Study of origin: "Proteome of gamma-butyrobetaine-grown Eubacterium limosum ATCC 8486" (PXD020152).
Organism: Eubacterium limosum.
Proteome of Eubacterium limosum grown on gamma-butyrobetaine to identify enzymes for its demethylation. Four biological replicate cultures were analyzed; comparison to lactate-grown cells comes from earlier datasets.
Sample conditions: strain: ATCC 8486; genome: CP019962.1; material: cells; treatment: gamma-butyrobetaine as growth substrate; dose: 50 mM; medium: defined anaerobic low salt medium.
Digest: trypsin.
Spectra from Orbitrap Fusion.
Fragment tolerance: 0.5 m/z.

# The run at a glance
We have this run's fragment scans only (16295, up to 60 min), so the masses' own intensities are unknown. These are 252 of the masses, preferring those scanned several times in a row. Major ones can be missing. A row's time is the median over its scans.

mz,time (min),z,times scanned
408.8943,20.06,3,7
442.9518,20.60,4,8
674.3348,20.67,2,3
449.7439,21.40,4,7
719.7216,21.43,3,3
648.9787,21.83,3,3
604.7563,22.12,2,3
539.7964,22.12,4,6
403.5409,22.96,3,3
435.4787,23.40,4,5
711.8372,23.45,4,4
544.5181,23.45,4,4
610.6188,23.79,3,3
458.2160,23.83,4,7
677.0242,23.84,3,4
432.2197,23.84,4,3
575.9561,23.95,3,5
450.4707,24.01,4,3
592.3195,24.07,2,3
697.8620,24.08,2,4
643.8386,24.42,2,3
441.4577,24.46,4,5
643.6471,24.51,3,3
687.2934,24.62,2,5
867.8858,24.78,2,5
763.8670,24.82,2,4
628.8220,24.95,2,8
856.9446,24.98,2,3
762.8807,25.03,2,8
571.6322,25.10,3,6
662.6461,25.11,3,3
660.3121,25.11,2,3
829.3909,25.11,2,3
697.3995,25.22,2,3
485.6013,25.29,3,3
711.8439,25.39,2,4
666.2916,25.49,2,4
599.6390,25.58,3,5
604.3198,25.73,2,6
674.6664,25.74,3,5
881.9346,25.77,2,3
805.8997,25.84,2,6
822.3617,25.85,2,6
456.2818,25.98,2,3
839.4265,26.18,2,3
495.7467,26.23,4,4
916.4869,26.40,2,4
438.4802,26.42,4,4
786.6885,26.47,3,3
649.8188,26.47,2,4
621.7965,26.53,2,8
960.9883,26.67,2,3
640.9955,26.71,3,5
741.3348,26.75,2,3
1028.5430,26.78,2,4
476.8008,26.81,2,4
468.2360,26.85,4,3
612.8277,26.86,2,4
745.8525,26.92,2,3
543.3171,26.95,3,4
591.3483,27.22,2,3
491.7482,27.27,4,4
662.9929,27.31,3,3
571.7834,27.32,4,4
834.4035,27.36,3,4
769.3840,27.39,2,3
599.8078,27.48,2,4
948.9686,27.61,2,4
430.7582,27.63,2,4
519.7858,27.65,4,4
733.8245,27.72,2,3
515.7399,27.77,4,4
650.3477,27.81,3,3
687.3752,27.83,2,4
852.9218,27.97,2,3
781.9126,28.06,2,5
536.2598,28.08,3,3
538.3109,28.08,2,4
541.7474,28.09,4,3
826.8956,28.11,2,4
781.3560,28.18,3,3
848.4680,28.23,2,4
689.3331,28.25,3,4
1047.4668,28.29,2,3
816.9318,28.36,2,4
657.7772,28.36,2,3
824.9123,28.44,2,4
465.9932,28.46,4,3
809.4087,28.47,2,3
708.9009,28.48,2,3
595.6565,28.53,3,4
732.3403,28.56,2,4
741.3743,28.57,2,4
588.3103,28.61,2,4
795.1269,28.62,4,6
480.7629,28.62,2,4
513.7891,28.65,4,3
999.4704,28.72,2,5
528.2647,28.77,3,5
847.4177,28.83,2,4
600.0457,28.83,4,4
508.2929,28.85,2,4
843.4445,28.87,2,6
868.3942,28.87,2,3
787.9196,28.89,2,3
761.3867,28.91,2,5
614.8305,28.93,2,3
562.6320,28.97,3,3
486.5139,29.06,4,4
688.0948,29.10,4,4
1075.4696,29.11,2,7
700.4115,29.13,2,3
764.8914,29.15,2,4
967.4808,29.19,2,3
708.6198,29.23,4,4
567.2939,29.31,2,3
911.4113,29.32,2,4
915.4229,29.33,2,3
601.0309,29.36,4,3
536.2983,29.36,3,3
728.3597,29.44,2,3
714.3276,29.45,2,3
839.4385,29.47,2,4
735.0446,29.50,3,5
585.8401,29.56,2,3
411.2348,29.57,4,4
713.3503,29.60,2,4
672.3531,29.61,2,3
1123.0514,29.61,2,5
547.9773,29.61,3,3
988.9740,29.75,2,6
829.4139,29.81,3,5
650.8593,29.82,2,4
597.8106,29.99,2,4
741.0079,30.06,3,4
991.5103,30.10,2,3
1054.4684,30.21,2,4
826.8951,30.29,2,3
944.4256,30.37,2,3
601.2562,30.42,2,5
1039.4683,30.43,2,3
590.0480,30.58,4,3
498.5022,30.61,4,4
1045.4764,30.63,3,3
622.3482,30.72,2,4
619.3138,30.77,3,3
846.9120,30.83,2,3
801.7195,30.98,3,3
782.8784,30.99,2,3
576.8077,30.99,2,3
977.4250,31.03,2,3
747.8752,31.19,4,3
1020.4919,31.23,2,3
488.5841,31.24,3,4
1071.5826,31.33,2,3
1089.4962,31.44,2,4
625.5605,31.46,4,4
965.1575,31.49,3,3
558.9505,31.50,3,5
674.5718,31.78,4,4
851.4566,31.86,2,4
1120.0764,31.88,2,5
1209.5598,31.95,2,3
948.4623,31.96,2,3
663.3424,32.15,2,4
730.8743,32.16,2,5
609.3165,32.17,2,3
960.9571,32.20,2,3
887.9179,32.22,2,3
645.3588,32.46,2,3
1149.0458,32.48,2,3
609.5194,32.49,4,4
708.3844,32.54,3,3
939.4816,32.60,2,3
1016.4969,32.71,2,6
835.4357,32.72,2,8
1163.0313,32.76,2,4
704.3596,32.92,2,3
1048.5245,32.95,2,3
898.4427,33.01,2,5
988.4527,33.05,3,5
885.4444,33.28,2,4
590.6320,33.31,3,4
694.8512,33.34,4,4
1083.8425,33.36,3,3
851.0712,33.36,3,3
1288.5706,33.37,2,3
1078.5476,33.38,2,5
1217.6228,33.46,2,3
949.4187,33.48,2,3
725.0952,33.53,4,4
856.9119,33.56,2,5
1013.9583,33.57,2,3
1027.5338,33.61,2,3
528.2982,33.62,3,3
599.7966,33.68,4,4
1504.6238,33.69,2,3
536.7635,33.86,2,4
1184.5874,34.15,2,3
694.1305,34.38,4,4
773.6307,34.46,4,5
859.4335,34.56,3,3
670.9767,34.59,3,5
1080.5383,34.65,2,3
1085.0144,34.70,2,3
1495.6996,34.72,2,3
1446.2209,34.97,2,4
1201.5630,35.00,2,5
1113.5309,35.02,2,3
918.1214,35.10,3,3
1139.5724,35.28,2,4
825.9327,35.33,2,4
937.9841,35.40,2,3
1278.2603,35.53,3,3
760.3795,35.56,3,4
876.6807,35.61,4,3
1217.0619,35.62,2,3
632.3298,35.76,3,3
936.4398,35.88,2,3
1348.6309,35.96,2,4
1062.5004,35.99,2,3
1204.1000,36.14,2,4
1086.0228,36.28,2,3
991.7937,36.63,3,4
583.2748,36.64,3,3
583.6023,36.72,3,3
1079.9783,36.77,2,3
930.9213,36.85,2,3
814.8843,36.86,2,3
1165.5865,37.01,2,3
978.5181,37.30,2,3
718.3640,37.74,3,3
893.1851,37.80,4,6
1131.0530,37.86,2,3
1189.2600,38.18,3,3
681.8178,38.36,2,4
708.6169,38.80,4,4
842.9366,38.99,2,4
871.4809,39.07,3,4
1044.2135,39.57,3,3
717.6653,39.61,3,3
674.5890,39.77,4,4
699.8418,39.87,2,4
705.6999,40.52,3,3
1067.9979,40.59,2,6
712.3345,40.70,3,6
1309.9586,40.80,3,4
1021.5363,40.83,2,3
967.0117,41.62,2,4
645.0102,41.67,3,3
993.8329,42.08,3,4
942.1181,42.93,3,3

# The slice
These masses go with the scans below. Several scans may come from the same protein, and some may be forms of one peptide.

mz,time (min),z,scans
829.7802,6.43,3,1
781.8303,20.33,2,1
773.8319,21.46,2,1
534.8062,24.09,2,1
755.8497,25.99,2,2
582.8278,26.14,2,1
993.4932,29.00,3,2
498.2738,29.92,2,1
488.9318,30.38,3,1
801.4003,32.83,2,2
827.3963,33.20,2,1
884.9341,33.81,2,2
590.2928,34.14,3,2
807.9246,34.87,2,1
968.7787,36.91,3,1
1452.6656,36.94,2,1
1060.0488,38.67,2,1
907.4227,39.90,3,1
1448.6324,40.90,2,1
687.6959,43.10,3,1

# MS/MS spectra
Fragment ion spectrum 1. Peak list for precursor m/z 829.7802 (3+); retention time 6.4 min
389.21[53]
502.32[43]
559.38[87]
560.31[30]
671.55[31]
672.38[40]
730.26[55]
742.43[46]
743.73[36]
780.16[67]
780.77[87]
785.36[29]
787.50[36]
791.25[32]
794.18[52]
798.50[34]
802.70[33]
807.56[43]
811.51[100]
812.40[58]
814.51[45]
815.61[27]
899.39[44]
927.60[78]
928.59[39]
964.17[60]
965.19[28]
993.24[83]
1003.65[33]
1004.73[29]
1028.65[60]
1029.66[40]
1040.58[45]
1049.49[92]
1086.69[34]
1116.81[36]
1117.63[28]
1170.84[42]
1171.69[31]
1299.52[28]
Leading candidate: unknown

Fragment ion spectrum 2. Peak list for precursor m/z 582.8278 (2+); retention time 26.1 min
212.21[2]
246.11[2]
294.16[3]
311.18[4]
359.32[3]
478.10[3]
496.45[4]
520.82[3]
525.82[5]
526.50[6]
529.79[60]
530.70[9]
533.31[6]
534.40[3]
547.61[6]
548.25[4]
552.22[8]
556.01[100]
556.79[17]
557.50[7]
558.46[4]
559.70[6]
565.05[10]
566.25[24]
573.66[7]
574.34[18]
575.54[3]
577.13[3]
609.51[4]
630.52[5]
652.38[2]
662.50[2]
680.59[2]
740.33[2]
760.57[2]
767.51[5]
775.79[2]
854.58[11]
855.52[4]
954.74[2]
Leading candidate: NPVSSALHLAR (99%)
Source protein: Corrinoid adenosyltransferase (B2M23_06185, A0AAC9QSY6)
Peak identities:
mz,ion
556.01,b6
854.58,y8
767.51,y7
609.51,y5
311.18,b3
855.52,y8 isotope
496.45,y4
294.16,b3-NH3
359.32,y3
680.59,y6
652.38,b7-NH3
212.21,b2
662.50,y6-H2O
246.11,y2

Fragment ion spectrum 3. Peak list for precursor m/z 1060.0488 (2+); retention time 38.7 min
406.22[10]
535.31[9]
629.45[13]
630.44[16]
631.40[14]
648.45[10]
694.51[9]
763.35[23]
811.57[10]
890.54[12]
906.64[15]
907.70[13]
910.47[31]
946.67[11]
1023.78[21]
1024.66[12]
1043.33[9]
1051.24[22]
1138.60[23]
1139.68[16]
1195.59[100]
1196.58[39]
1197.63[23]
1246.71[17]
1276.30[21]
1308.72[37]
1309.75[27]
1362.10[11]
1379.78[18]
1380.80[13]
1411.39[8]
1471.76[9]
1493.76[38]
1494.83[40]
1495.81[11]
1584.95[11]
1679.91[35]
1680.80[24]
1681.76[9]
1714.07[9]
Leading candidate: VGAIVSVNALGDIFDIESGDK (99%)
Source protein: Peptidase (B2M23_07355, A0AAC9W2Y4)
Peak identities:
mz,ion
1195.59,y11
1494.83,y14 isotope
1196.58,y11 isotope
1493.76,y14
1308.72,y12
1679.91,y16
910.47,y8
1309.75,y12 isotope
1680.80,y16 isotope
763.35,y7
1138.60,y10
1051.24,p-H2O++
1379.78,y13
630.44,y6-H2O
1139.68,y10 isotope
906.64,b10-H2O
1380.80,y13 isotope
946.67,y18++
1584.95,b16
648.45,y6
811.57,b9
406.22,y4
1471.76,b15
535.31,y5
1714.07,b17

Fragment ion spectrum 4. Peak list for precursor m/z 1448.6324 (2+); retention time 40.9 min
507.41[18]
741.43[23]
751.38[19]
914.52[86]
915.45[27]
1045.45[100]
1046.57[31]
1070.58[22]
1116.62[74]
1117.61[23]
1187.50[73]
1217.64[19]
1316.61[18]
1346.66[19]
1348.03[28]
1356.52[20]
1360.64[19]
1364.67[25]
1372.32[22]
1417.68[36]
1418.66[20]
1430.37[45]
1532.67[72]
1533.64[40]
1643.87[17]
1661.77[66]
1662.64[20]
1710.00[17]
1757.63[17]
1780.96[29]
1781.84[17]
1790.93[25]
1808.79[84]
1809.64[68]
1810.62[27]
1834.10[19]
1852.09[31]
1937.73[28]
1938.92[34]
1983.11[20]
Leading candidate: LAGMLSADLSEFEDTEAAMYEDISC[Carbamidomethyl]K (99%)
Source protein: Peptidase (B2M23_07355, A0AAC9W2Y4)
Peak identities:
mz,ion
1045.45,y8
914.52,y7
1808.79,y15
1116.62,y9
1187.50,y10
1532.67,y13
1809.64,y15 isotope
1661.77,y14
1533.64,y13 isotope
1417.68,y12
1938.92,y16 isotope
1046.57,y8 isotope
1852.09,b18
1780.96,b17
1937.73,y16
915.45,y7 isotope
1364.67,b13
1790.93,y15-H2O
741.43,b8-H2O
1117.61,y9 isotope
1070.58,b11-H2O
1662.64,y14 isotope
1983.11,b19
1418.66,y12 isotope
1356.52,y24++
1217.64,b12-H2O
751.38,y6
1346.66,b13-H2O
507.41,y4
1316.61,y11
1781.84,b17 isotope
1643.87,y14-H2O
1710.00,b16

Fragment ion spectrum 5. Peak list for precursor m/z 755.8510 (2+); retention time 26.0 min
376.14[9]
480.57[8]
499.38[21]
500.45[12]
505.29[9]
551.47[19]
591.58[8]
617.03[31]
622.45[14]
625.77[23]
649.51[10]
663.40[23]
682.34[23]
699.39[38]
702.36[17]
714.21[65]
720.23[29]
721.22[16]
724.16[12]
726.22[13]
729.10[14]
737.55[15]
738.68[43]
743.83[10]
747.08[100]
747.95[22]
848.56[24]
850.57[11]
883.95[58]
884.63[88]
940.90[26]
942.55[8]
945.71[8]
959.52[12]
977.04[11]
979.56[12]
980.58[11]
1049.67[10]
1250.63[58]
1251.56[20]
Leading candidate: LFAEAMGANTENSR (99%)
Source protein: AAA domain (Dynein-related subfamily) (B2M23_13105, A0AAC9W379)
Peak identities:
mz,ion
747.08,p-H2O++
1250.63,y12
699.39,y13++
617.03,y12-H2O++
720.23,y6 or b7
848.56,y8
663.40,b6
625.77,y12++
1251.56,y12 isotope
702.36,b7-H2O or y6-H2O
979.56,y9
376.14,y3
505.29,y4

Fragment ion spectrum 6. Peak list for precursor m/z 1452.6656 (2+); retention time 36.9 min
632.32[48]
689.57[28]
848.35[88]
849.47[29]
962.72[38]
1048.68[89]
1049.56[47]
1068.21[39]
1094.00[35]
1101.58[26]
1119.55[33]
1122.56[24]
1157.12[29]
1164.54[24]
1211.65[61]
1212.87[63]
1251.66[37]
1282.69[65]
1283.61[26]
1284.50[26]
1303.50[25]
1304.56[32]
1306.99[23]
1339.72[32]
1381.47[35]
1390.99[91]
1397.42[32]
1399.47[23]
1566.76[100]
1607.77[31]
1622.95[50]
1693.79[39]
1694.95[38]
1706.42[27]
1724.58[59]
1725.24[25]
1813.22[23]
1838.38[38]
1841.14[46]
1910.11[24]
Leading candidate: VEAYGTMDEANSAIGLAYSLSEDNDIR (90%)
Source protein: Corrinoid adenosyltransferase (B2M23_06185, A0AAC9QSY6)
Peak identities:
mz,ion
1048.68,y9
848.35,y7
1282.69,y11
1211.65,y10
1622.95,b16
632.32,y5
1049.56,y9 isotope
1693.79,b17
1694.95,b17 isotope
1251.66,b12-NH3
1339.72,b13
1283.61,y11 isotope
1303.50,y24++
1164.54,b11-NH3

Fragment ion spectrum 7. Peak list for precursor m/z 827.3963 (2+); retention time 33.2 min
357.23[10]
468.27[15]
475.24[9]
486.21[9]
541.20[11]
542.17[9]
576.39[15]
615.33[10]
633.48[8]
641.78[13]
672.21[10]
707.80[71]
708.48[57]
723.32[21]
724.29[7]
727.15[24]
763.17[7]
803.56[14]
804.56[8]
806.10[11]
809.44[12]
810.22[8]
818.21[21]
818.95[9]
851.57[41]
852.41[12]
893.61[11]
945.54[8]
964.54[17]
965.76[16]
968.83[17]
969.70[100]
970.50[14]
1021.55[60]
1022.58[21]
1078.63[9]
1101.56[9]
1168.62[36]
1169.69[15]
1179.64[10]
Leading candidate: EDGALFGIQFTNEGR (99%)
Source protein: Corrinoid adenosyltransferase (B2M23_06185, A0AAC9QSY6)
Peak identities:
mz,ion
1021.55,y9
851.57,y7
1168.62,y10
1022.58,y9 isotope
723.32,y6
964.54,y8
468.27,b5-H2O
576.39,y5
1169.69,y10 isotope
803.56,b8
852.41,y7 isotope
1179.64,b11
615.33,b6-H2O
486.21,b5
1078.63,b10
475.24,y4
633.48,b6
804.56,b8 isotope
763.17,y14++
724.29,y6 isotope

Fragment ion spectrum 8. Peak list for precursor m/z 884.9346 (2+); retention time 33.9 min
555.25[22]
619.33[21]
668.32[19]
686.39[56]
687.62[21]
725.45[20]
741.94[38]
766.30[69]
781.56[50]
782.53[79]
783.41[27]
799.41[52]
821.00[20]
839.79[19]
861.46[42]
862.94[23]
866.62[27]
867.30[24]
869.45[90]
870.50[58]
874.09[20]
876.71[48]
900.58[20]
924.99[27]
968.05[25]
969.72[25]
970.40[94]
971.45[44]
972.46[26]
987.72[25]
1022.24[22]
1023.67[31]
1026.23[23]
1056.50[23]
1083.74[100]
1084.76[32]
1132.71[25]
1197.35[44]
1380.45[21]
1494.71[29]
Leading candidate: SADADIIITSYDDITR (90%)
Source protein: 2-hydroxyacid dehydrogenase (PTZ04_10520, A0ABT5US62)
Peak identities:
mz,ion
1083.74,y9
970.40,y8
869.45,y7
782.53,y6
870.50,y7 isotope
686.39,b7
799.41,b8
971.45,y8 isotope
1084.76,y9 isotope
783.41,y6 isotope
1132.71,b11-H2O
987.72,b10
555.25,b6-H2O
619.33,y5
1380.45,b13
900.58,b9
668.32,b7-H2O

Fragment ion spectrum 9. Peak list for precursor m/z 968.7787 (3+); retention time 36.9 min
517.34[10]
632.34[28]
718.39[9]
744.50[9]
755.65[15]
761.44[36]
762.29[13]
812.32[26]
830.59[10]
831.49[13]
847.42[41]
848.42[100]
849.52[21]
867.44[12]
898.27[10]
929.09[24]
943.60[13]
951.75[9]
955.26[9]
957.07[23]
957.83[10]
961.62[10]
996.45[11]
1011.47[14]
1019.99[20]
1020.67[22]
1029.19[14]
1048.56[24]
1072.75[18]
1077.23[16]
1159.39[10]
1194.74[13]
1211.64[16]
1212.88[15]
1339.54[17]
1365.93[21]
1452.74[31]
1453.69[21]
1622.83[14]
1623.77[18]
The same neutral mass as scan 6, at another charge and at about the same time. Shared peaks include that scan's b13, b16, y5, y7, y9 and y10.
Leading candidate: VEAYGTMDEANSAIGLAYSLSEDNDIR (99%)
Source protein: Corrinoid adenosyltransferase (B2M23_06185, A0AAC9QSY6)
Peak identities:
mz,ion
848.42,y7
847.42,b17++
761.44,y6
1452.74,y13
632.34,y5
812.32,b16++
929.09,b18++
1048.56,y9
849.52,y7 isotope
1453.69,y13 isotope
1365.93,b26++
1072.75,b21++
1339.54,b13
1211.64,y10
1077.23,y20++
755.65,b15++
1622.83,b16
1029.19,b20++
943.60,y8-H2O
1194.74,b23++
831.49,y7-NH3
762.29,y6 isotope
867.44,b8
996.45,b9
961.62,y8
517.34,y4
955.26,y18++

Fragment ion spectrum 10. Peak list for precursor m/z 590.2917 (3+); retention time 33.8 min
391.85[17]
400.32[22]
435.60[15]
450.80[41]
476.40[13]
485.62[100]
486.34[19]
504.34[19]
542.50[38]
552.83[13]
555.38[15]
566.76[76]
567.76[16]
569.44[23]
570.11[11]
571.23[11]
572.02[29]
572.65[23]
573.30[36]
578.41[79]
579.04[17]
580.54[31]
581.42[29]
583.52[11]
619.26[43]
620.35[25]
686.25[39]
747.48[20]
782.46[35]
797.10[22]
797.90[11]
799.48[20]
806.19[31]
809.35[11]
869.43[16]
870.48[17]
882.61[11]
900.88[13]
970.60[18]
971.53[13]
The same neutral mass as scan 8, in a different charge state and at about the same time. Recurring here: scan 8's b7, b8, y5, y6, y7 and y8.
Leading candidate: SADADIIITSYDDITR (99%)
Source protein: 2-hydroxyacid dehydrogenase (PTZ04_10520, A0ABT5US62)
Peak identities:
mz,ion
485.62,y8++ or b10-H2O++
566.76,b11-H2O++
619.26,y5
450.80,b9++
686.25,b7
542.50,y9++
573.30,b6
782.46,y6
806.19,y14++
797.10,y14-H2O++
400.32,b8++
799.48,b8
747.48,b14++
504.34,y4
970.60,y8
869.43,y7
555.38,b6-H2O
971.53,y8 isotope

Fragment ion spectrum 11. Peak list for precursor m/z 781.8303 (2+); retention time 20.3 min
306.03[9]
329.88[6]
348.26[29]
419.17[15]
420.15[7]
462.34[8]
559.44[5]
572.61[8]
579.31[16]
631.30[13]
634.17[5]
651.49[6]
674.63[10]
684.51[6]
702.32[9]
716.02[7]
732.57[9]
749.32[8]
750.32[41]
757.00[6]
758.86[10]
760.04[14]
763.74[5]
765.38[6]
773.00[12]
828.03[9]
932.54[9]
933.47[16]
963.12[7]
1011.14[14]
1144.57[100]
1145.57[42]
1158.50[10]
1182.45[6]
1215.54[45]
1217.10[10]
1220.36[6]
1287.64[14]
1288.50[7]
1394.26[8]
Leading candidate: M[Oxidation]AEAPSEEAPEEEK (99%)
Source protein: Corrinoid adenosyltransferase (B2M23_06185, A0AAC9QSY6)
Peak identities:
mz,ion
1144.57,y10
1215.54,y11
1145.57,y10 isotope
348.26,b3
419.17,b4
1287.64,b12
631.30,y5
773.00,p-H2O++
1158.50,b11
932.54,b9
702.32,y6
1288.50,b12 isotope
684.51,y6-H2O

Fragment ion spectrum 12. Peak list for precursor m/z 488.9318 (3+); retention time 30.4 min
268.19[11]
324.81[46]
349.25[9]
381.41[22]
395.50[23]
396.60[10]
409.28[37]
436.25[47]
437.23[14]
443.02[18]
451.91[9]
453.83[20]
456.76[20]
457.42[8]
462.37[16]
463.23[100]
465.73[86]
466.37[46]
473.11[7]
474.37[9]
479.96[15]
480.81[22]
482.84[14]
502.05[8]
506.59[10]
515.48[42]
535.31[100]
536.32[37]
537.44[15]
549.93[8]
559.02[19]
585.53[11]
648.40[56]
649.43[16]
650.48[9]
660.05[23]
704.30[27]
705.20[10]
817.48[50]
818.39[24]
Leading candidate: KFDTPDIIVSAMK (99%)
Source protein: Farnesyl diphosphate synthase (B2M23_08985, A0AAC9W342)
Peak identities:
mz,ion
535.31,y5
465.73,b8++
648.40,y6
817.48,b7
436.25,y4
324.81,y6++
515.48,b9++
409.28,b7++
536.32,y5 isotope
704.30,b6
818.39,b7 isotope
660.05,b12++ or y12-H2O++
381.41,y7++
456.76,b8-H2O++
559.02,b10++
649.43,y6 isotope
437.23,y4 isotope
585.53,b11-H2O++
268.19,y5++
705.20,b6 isotope
349.25,y3
549.93,b10-H2O++

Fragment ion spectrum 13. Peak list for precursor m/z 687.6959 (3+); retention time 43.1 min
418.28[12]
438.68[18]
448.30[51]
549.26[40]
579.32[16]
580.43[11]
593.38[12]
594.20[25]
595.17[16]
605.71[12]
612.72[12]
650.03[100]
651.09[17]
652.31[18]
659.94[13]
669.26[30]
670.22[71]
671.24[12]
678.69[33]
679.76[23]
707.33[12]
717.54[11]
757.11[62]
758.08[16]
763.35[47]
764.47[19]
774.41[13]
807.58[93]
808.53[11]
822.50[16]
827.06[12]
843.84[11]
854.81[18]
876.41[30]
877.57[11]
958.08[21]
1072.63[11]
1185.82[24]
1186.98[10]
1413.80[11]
Leading candidate: IGLAFQIVDDILDVTGDEK (90%)
Source protein: Farnesyl diphosphate synthase (B2M23_08985, A0AAC9W342)
Peak identities:
mz,ion
650.03,b12++
807.58,b15++
757.11,b14++
448.30,y4
763.35,y7
549.26,y5
876.41,y8
958.08,b18++
764.47,y7 isotope
438.68,y8++
659.94,y12++
593.38,b11++
707.33,b13++ or y13-H2O++
827.06,b16-H2O++
1413.80,b13
1072.63,b10
877.57,y8 isotope

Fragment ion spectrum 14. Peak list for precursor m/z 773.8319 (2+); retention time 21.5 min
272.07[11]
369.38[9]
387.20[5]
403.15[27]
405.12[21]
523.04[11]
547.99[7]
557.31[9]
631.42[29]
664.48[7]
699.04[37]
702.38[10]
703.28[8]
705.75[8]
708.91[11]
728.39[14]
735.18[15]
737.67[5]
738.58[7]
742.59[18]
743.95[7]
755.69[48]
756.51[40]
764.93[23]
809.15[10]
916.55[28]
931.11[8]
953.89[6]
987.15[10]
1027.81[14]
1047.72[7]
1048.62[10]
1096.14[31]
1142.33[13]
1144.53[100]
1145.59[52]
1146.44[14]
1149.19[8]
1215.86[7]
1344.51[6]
Relative to scan 11, the neutral mass is about 16.00 Da lighter. The peaks in common include scan 11's y5, y6 and y10. Moved by the same mass: scan 11's b4 to 403.15, b9 to 916.55, b11 to 1142.33.
Leading candidate: MAEAPSEEAPEEEK (99%)
Source protein: Corrinoid adenosyltransferase (B2M23_06185, A0AAC9QSY6)
Peak identities:
mz,ion
1144.53,y10
1145.59,y10 isotope
631.42,y5
916.55,b9
403.15,b4
764.93,p-H2O++
405.12,y3
1142.33,b11
702.38,y6
1047.72,y9
1344.51,y12
387.20,y3-H2O

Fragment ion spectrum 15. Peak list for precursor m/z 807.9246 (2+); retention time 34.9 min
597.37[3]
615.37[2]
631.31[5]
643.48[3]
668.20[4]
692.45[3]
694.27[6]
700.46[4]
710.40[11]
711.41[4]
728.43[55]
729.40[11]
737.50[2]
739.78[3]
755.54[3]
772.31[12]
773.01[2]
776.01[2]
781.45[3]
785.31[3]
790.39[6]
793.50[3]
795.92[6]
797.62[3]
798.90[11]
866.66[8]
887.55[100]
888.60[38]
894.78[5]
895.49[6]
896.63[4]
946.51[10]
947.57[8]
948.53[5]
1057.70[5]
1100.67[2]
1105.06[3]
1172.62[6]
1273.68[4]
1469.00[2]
Leading candidate: DILTDGIPGC[Carbamidomethyl]IEALK (99%)
Source protein: AAA domain (Dynein-related subfamily) (B2M23_13105, A0AAC9W379)
Peak identities:
mz,ion
887.55,y8
728.43,b7
888.60,y8 isotope
772.31,y7-H2O
710.40,b7-H2O
729.40,b7 isotope
798.90,p-H2O++
790.39,y7
1172.62,y11
1057.70,y10
1273.68,y12
700.46,a7
597.37,b6-H2O
615.37,b6

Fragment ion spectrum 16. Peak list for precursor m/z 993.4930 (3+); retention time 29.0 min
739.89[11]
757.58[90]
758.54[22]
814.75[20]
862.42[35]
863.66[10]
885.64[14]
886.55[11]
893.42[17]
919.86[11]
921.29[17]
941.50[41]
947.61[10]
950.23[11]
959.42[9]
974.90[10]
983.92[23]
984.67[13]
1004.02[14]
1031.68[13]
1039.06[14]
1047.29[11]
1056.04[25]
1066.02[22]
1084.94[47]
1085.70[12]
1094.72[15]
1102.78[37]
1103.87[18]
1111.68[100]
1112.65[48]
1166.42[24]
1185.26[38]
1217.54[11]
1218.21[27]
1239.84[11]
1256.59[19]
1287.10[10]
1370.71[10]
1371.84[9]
Leading candidate: IGHAQDIEGGTGC[Carbamidomethyl]TVIINEQGAPTGLDVR (60%)
Source protein: Peptidase (B2M23_07355, A0AAC9W2Y4), if the peptide is right
Peak identities:
mz,ion
1111.68,b22++
757.58,y7
1102.78,b22-H2O++
862.42,b17++
983.92,b19++
758.54,y7 isotope
1256.59,y12
885.64,y9
739.89,b15-H2O++

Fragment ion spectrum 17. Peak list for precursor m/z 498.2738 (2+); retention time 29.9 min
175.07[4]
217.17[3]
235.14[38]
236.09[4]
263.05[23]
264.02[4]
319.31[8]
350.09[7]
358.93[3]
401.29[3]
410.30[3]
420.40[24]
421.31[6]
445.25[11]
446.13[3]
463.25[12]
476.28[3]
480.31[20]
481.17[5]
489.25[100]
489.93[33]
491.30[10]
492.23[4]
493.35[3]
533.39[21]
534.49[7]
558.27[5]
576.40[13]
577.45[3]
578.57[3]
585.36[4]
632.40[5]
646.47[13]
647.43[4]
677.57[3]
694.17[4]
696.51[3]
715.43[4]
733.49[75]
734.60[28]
Leading candidate: DFSLLTTAK (99%)
Source protein: Corrinoid adenosyltransferase (B2M23_06185, A0AAC9QSY6)
Peak identities:
mz,ion
489.25,p-H2O++
733.49,y7
235.14,a2
734.60,y7 isotope
420.40,y4
263.05,b2
533.39,y5
576.40,b5
646.47,y6
463.25,b4
445.25,b4-H2O
319.31,y3
350.09,b3
534.49,y5 isotope
421.31,y4 isotope
558.27,b5-H2O
647.43,y6 isotope
715.43,y7-H2O
577.45,b5 isotope
446.13,b4-H2O isotope

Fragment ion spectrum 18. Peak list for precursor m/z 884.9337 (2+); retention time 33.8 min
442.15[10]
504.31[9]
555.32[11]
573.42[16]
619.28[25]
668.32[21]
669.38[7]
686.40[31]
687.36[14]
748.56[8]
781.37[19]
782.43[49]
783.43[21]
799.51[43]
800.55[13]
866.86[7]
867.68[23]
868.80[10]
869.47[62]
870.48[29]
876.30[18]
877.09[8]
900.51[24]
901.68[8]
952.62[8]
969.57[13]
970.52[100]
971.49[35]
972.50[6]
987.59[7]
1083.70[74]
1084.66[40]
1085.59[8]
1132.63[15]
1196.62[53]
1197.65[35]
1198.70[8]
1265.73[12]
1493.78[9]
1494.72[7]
Same neutral mass as scan 10, in a different charge state and at about the same time. Shared peaks include that scan's b6, b7, b8, y4, y5, y6, y7 and y8.
Leading candidate: SADADIIITSYDDITR (99%)
Source protein: 2-hydroxyacid dehydrogenase (PTZ04_10520, A0ABT5US62)
Peak identities:
mz,ion
970.52,y8
1083.70,y9
869.47,y7
1196.62,y10
782.43,y6
799.51,b8
1084.66,y9 isotope
971.49,y8 isotope
1197.65,y10 isotope
686.40,b7
870.48,y7 isotope
619.28,y5
900.51,b9
783.43,y6 isotope
668.32,b7-H2O
876.30,p-H2O++
573.42,b6
1132.63,b11-H2O
687.36,b7 isotope
800.55,b8 isotope
969.57,b10-H2O
1265.73,b12
555.32,b6-H2O
442.15,b5-H2O
504.31,y4
1493.78,b14
901.68,b9 isotope
748.56,y13++
987.59,b10
1494.72,b14 isotope

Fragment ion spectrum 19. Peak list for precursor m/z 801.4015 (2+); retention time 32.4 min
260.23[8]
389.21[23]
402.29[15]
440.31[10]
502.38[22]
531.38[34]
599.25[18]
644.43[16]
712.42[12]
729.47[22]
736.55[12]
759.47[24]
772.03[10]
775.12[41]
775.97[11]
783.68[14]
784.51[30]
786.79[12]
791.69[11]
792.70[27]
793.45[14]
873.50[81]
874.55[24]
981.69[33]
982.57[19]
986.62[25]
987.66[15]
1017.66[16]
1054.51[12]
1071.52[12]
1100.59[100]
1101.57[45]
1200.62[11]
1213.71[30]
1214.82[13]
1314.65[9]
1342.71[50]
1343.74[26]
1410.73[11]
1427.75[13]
Leading candidate: MQEINLNDIENIR (99%)
Source protein: Peptidase (B2M23_07355, A0AAC9W2Y4)
Peak identities:
mz,ion
1100.59,y9
873.50,y7
1342.71,y11
1101.57,y9 isotope
531.38,y4
1213.71,y10
792.70,p-H2O++
1343.74,y11 isotope
986.62,y8
874.55,y7 isotope
759.47,y6
389.21,b3
729.47,b6
502.38,b4
599.25,b5-NH3
644.43,y5
987.66,y8 isotope
402.29,y3
1214.82,y10 isotope
1427.75,b12
1071.52,b9
712.42,b6-NH3
1054.51,b9-NH3
1200.62,b10
1410.73,b12-NH3
1314.65,b11
260.23,b2

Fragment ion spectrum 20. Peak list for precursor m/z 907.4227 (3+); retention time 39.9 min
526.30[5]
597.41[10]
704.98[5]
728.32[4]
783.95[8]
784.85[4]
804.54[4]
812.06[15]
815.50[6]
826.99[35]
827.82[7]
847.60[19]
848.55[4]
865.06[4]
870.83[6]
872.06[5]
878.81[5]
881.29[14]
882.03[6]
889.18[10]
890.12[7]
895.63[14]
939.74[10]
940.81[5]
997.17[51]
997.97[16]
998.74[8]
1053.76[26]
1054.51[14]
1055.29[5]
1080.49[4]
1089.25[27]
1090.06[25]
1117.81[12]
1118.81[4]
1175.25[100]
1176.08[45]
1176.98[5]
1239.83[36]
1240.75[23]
Leading candidate: ELEN[Deamidated]GALDALATIDHDTSFLEDMAK (80%)
Source protein: Farnesyl diphosphate synthase (B2M23_08985, A0AAC9W342), if the peptide is right
Peak identities:
mz,ion
1175.25,y22++
997.17,y18++
1239.83,y23++
826.99,y23+++
1089.25,y20++
1053.76,y19++
847.60,y15++
812.06,y14++
1117.81,y21++
939.74,y17++
783.95,y22+++
882.03,b17-H2O++
526.30,b5-H2O
704.98,y12++
728.32,b7

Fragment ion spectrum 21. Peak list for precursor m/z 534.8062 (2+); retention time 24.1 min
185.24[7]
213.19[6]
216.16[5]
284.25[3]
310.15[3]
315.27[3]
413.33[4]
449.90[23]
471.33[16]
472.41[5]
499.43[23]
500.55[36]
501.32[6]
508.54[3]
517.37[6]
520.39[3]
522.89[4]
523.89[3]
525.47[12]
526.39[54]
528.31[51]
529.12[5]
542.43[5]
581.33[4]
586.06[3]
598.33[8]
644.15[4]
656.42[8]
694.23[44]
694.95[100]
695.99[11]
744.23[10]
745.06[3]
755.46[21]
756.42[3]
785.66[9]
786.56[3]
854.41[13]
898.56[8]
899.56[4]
Leading candidate: AVIENAPNLK (99%)
Source protein: 2-hydroxyacid dehydrogenase (PTZ04_10520, A0ABT5US62)
Peak identities:
mz,ion
499.43,y9++
449.90,y8++
471.33,y4
898.56,y8
656.42,y6
598.33,b6
472.41,y4 isotope
542.43,y5
413.33,b4
899.56,y8 isotope
581.33,b6-NH3
284.25,b3

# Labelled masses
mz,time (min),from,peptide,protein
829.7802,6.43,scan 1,no label,-
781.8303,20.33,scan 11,M[Oxidation]AEAPSEEAPEEEK,Corrinoid adenosyltransferase (A0AAC9QSY6)
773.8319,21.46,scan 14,MAEAPSEEAPEEEK,Corrinoid adenosyltransferase (A0AAC9QSY6)
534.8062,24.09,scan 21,AVIENAPNLK,2-hydroxyacid dehydrogenase (A0ABT5US62)
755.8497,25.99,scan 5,LFAEAMGANTENSR,AAA domain (Dynein-related subfamily) (A0AAC9W379)
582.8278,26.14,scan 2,NPVSSALHLAR,Corrinoid adenosyltransferase (A0AAC9QSY6)
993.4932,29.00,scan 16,IGHAQDIEGGTGC[Carbamidomethyl]TVIINEQGAPTGLDVR (uncertain),"Peptidase (A0AAC9W2Y4), if the peptide is right"
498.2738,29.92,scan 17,DFSLLTTAK,Corrinoid adenosyltransferase (A0AAC9QSY6)
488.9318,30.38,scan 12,KFDTPDIIVSAMK,Farnesyl diphosphate synthase (A0AAC9W342)
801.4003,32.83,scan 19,MQEINLNDIENIR,Peptidase (A0AAC9W2Y4)
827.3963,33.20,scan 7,EDGALFGIQFTNEGR,Corrinoid adenosyltransferase (A0AAC9QSY6)
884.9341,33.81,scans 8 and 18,SADADIIITSYDDITR,2-hydroxyacid dehydrogenase (A0ABT5US62)
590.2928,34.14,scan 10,SADADIIITSYDDITR,2-hydroxyacid dehydrogenase (A0ABT5US62)
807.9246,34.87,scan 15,DILTDGIPGC[Carbamidomethyl]IEALK,AAA domain (Dynein-related subfamily) (A0AAC9W379)
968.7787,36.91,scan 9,VEAYGTMDEANSAIGLAYSLSEDNDIR,Corrinoid adenosyltransferase (A0AAC9QSY6)
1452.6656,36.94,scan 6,VEAYGTMDEANSAIGLAYSLSEDNDIR,Corrinoid adenosyltransferase (A0AAC9QSY6)
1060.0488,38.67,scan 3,VGAIVSVNALGDIFDIESGDK,Peptidase (A0AAC9W2Y4)
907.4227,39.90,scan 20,ELEN[Deamidated]GALDALATIDHDTSFLEDMAK (uncertain),"Farnesyl diphosphate synthase (A0AAC9W342), if the peptide is right"
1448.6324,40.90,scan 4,LAGMLSADLSEFEDTEAAMYEDISC[Carbamidomethyl]K,Peptidase (A0AAC9W2Y4)
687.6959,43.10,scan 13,IGLAFQIVDDILDVTGDEK,Farnesyl diphosphate synthase (A0AAC9W342)

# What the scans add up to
- Scans 2, 6, 7, 9, 11, 14 and 17: 5 peptides of Corrinoid adenosyltransferase (B2M23_06185, A0AAC9QSY6). These scans cover residues 29-55, 117-127, 188-201, 204-212 and 280-294 of its 335 residues.
- Scans 3, 4 and 19: 3 peptides of Peptidase (B2M23_07355, A0AAC9W2Y4). These scans cover residues 1-13 and 177-223 of its 323 residues. Scan 16 may belong here too.
- Scans 5 and 15: 2 peptides of AAA domain (Dynein-related subfamily) (B2M23_13105, A0AAC9W379). These scans cover residues 312-326 and 687-700 of its 1001 residues.
- Scans 8, 10, 18 and 21: 2 peptides of 2-hydroxyacid dehydrogenase (PTZ04_10520, A0ABT5US62). These scans cover residues 44-69 of its 344 residues.
- Scans 12 and 13: 2 peptides of Farnesyl diphosphate synthase (B2M23_08985, A0AAC9W342). These scans cover residues 26-38 and 216-234 of its 297 residues. Scan 20 may belong here too.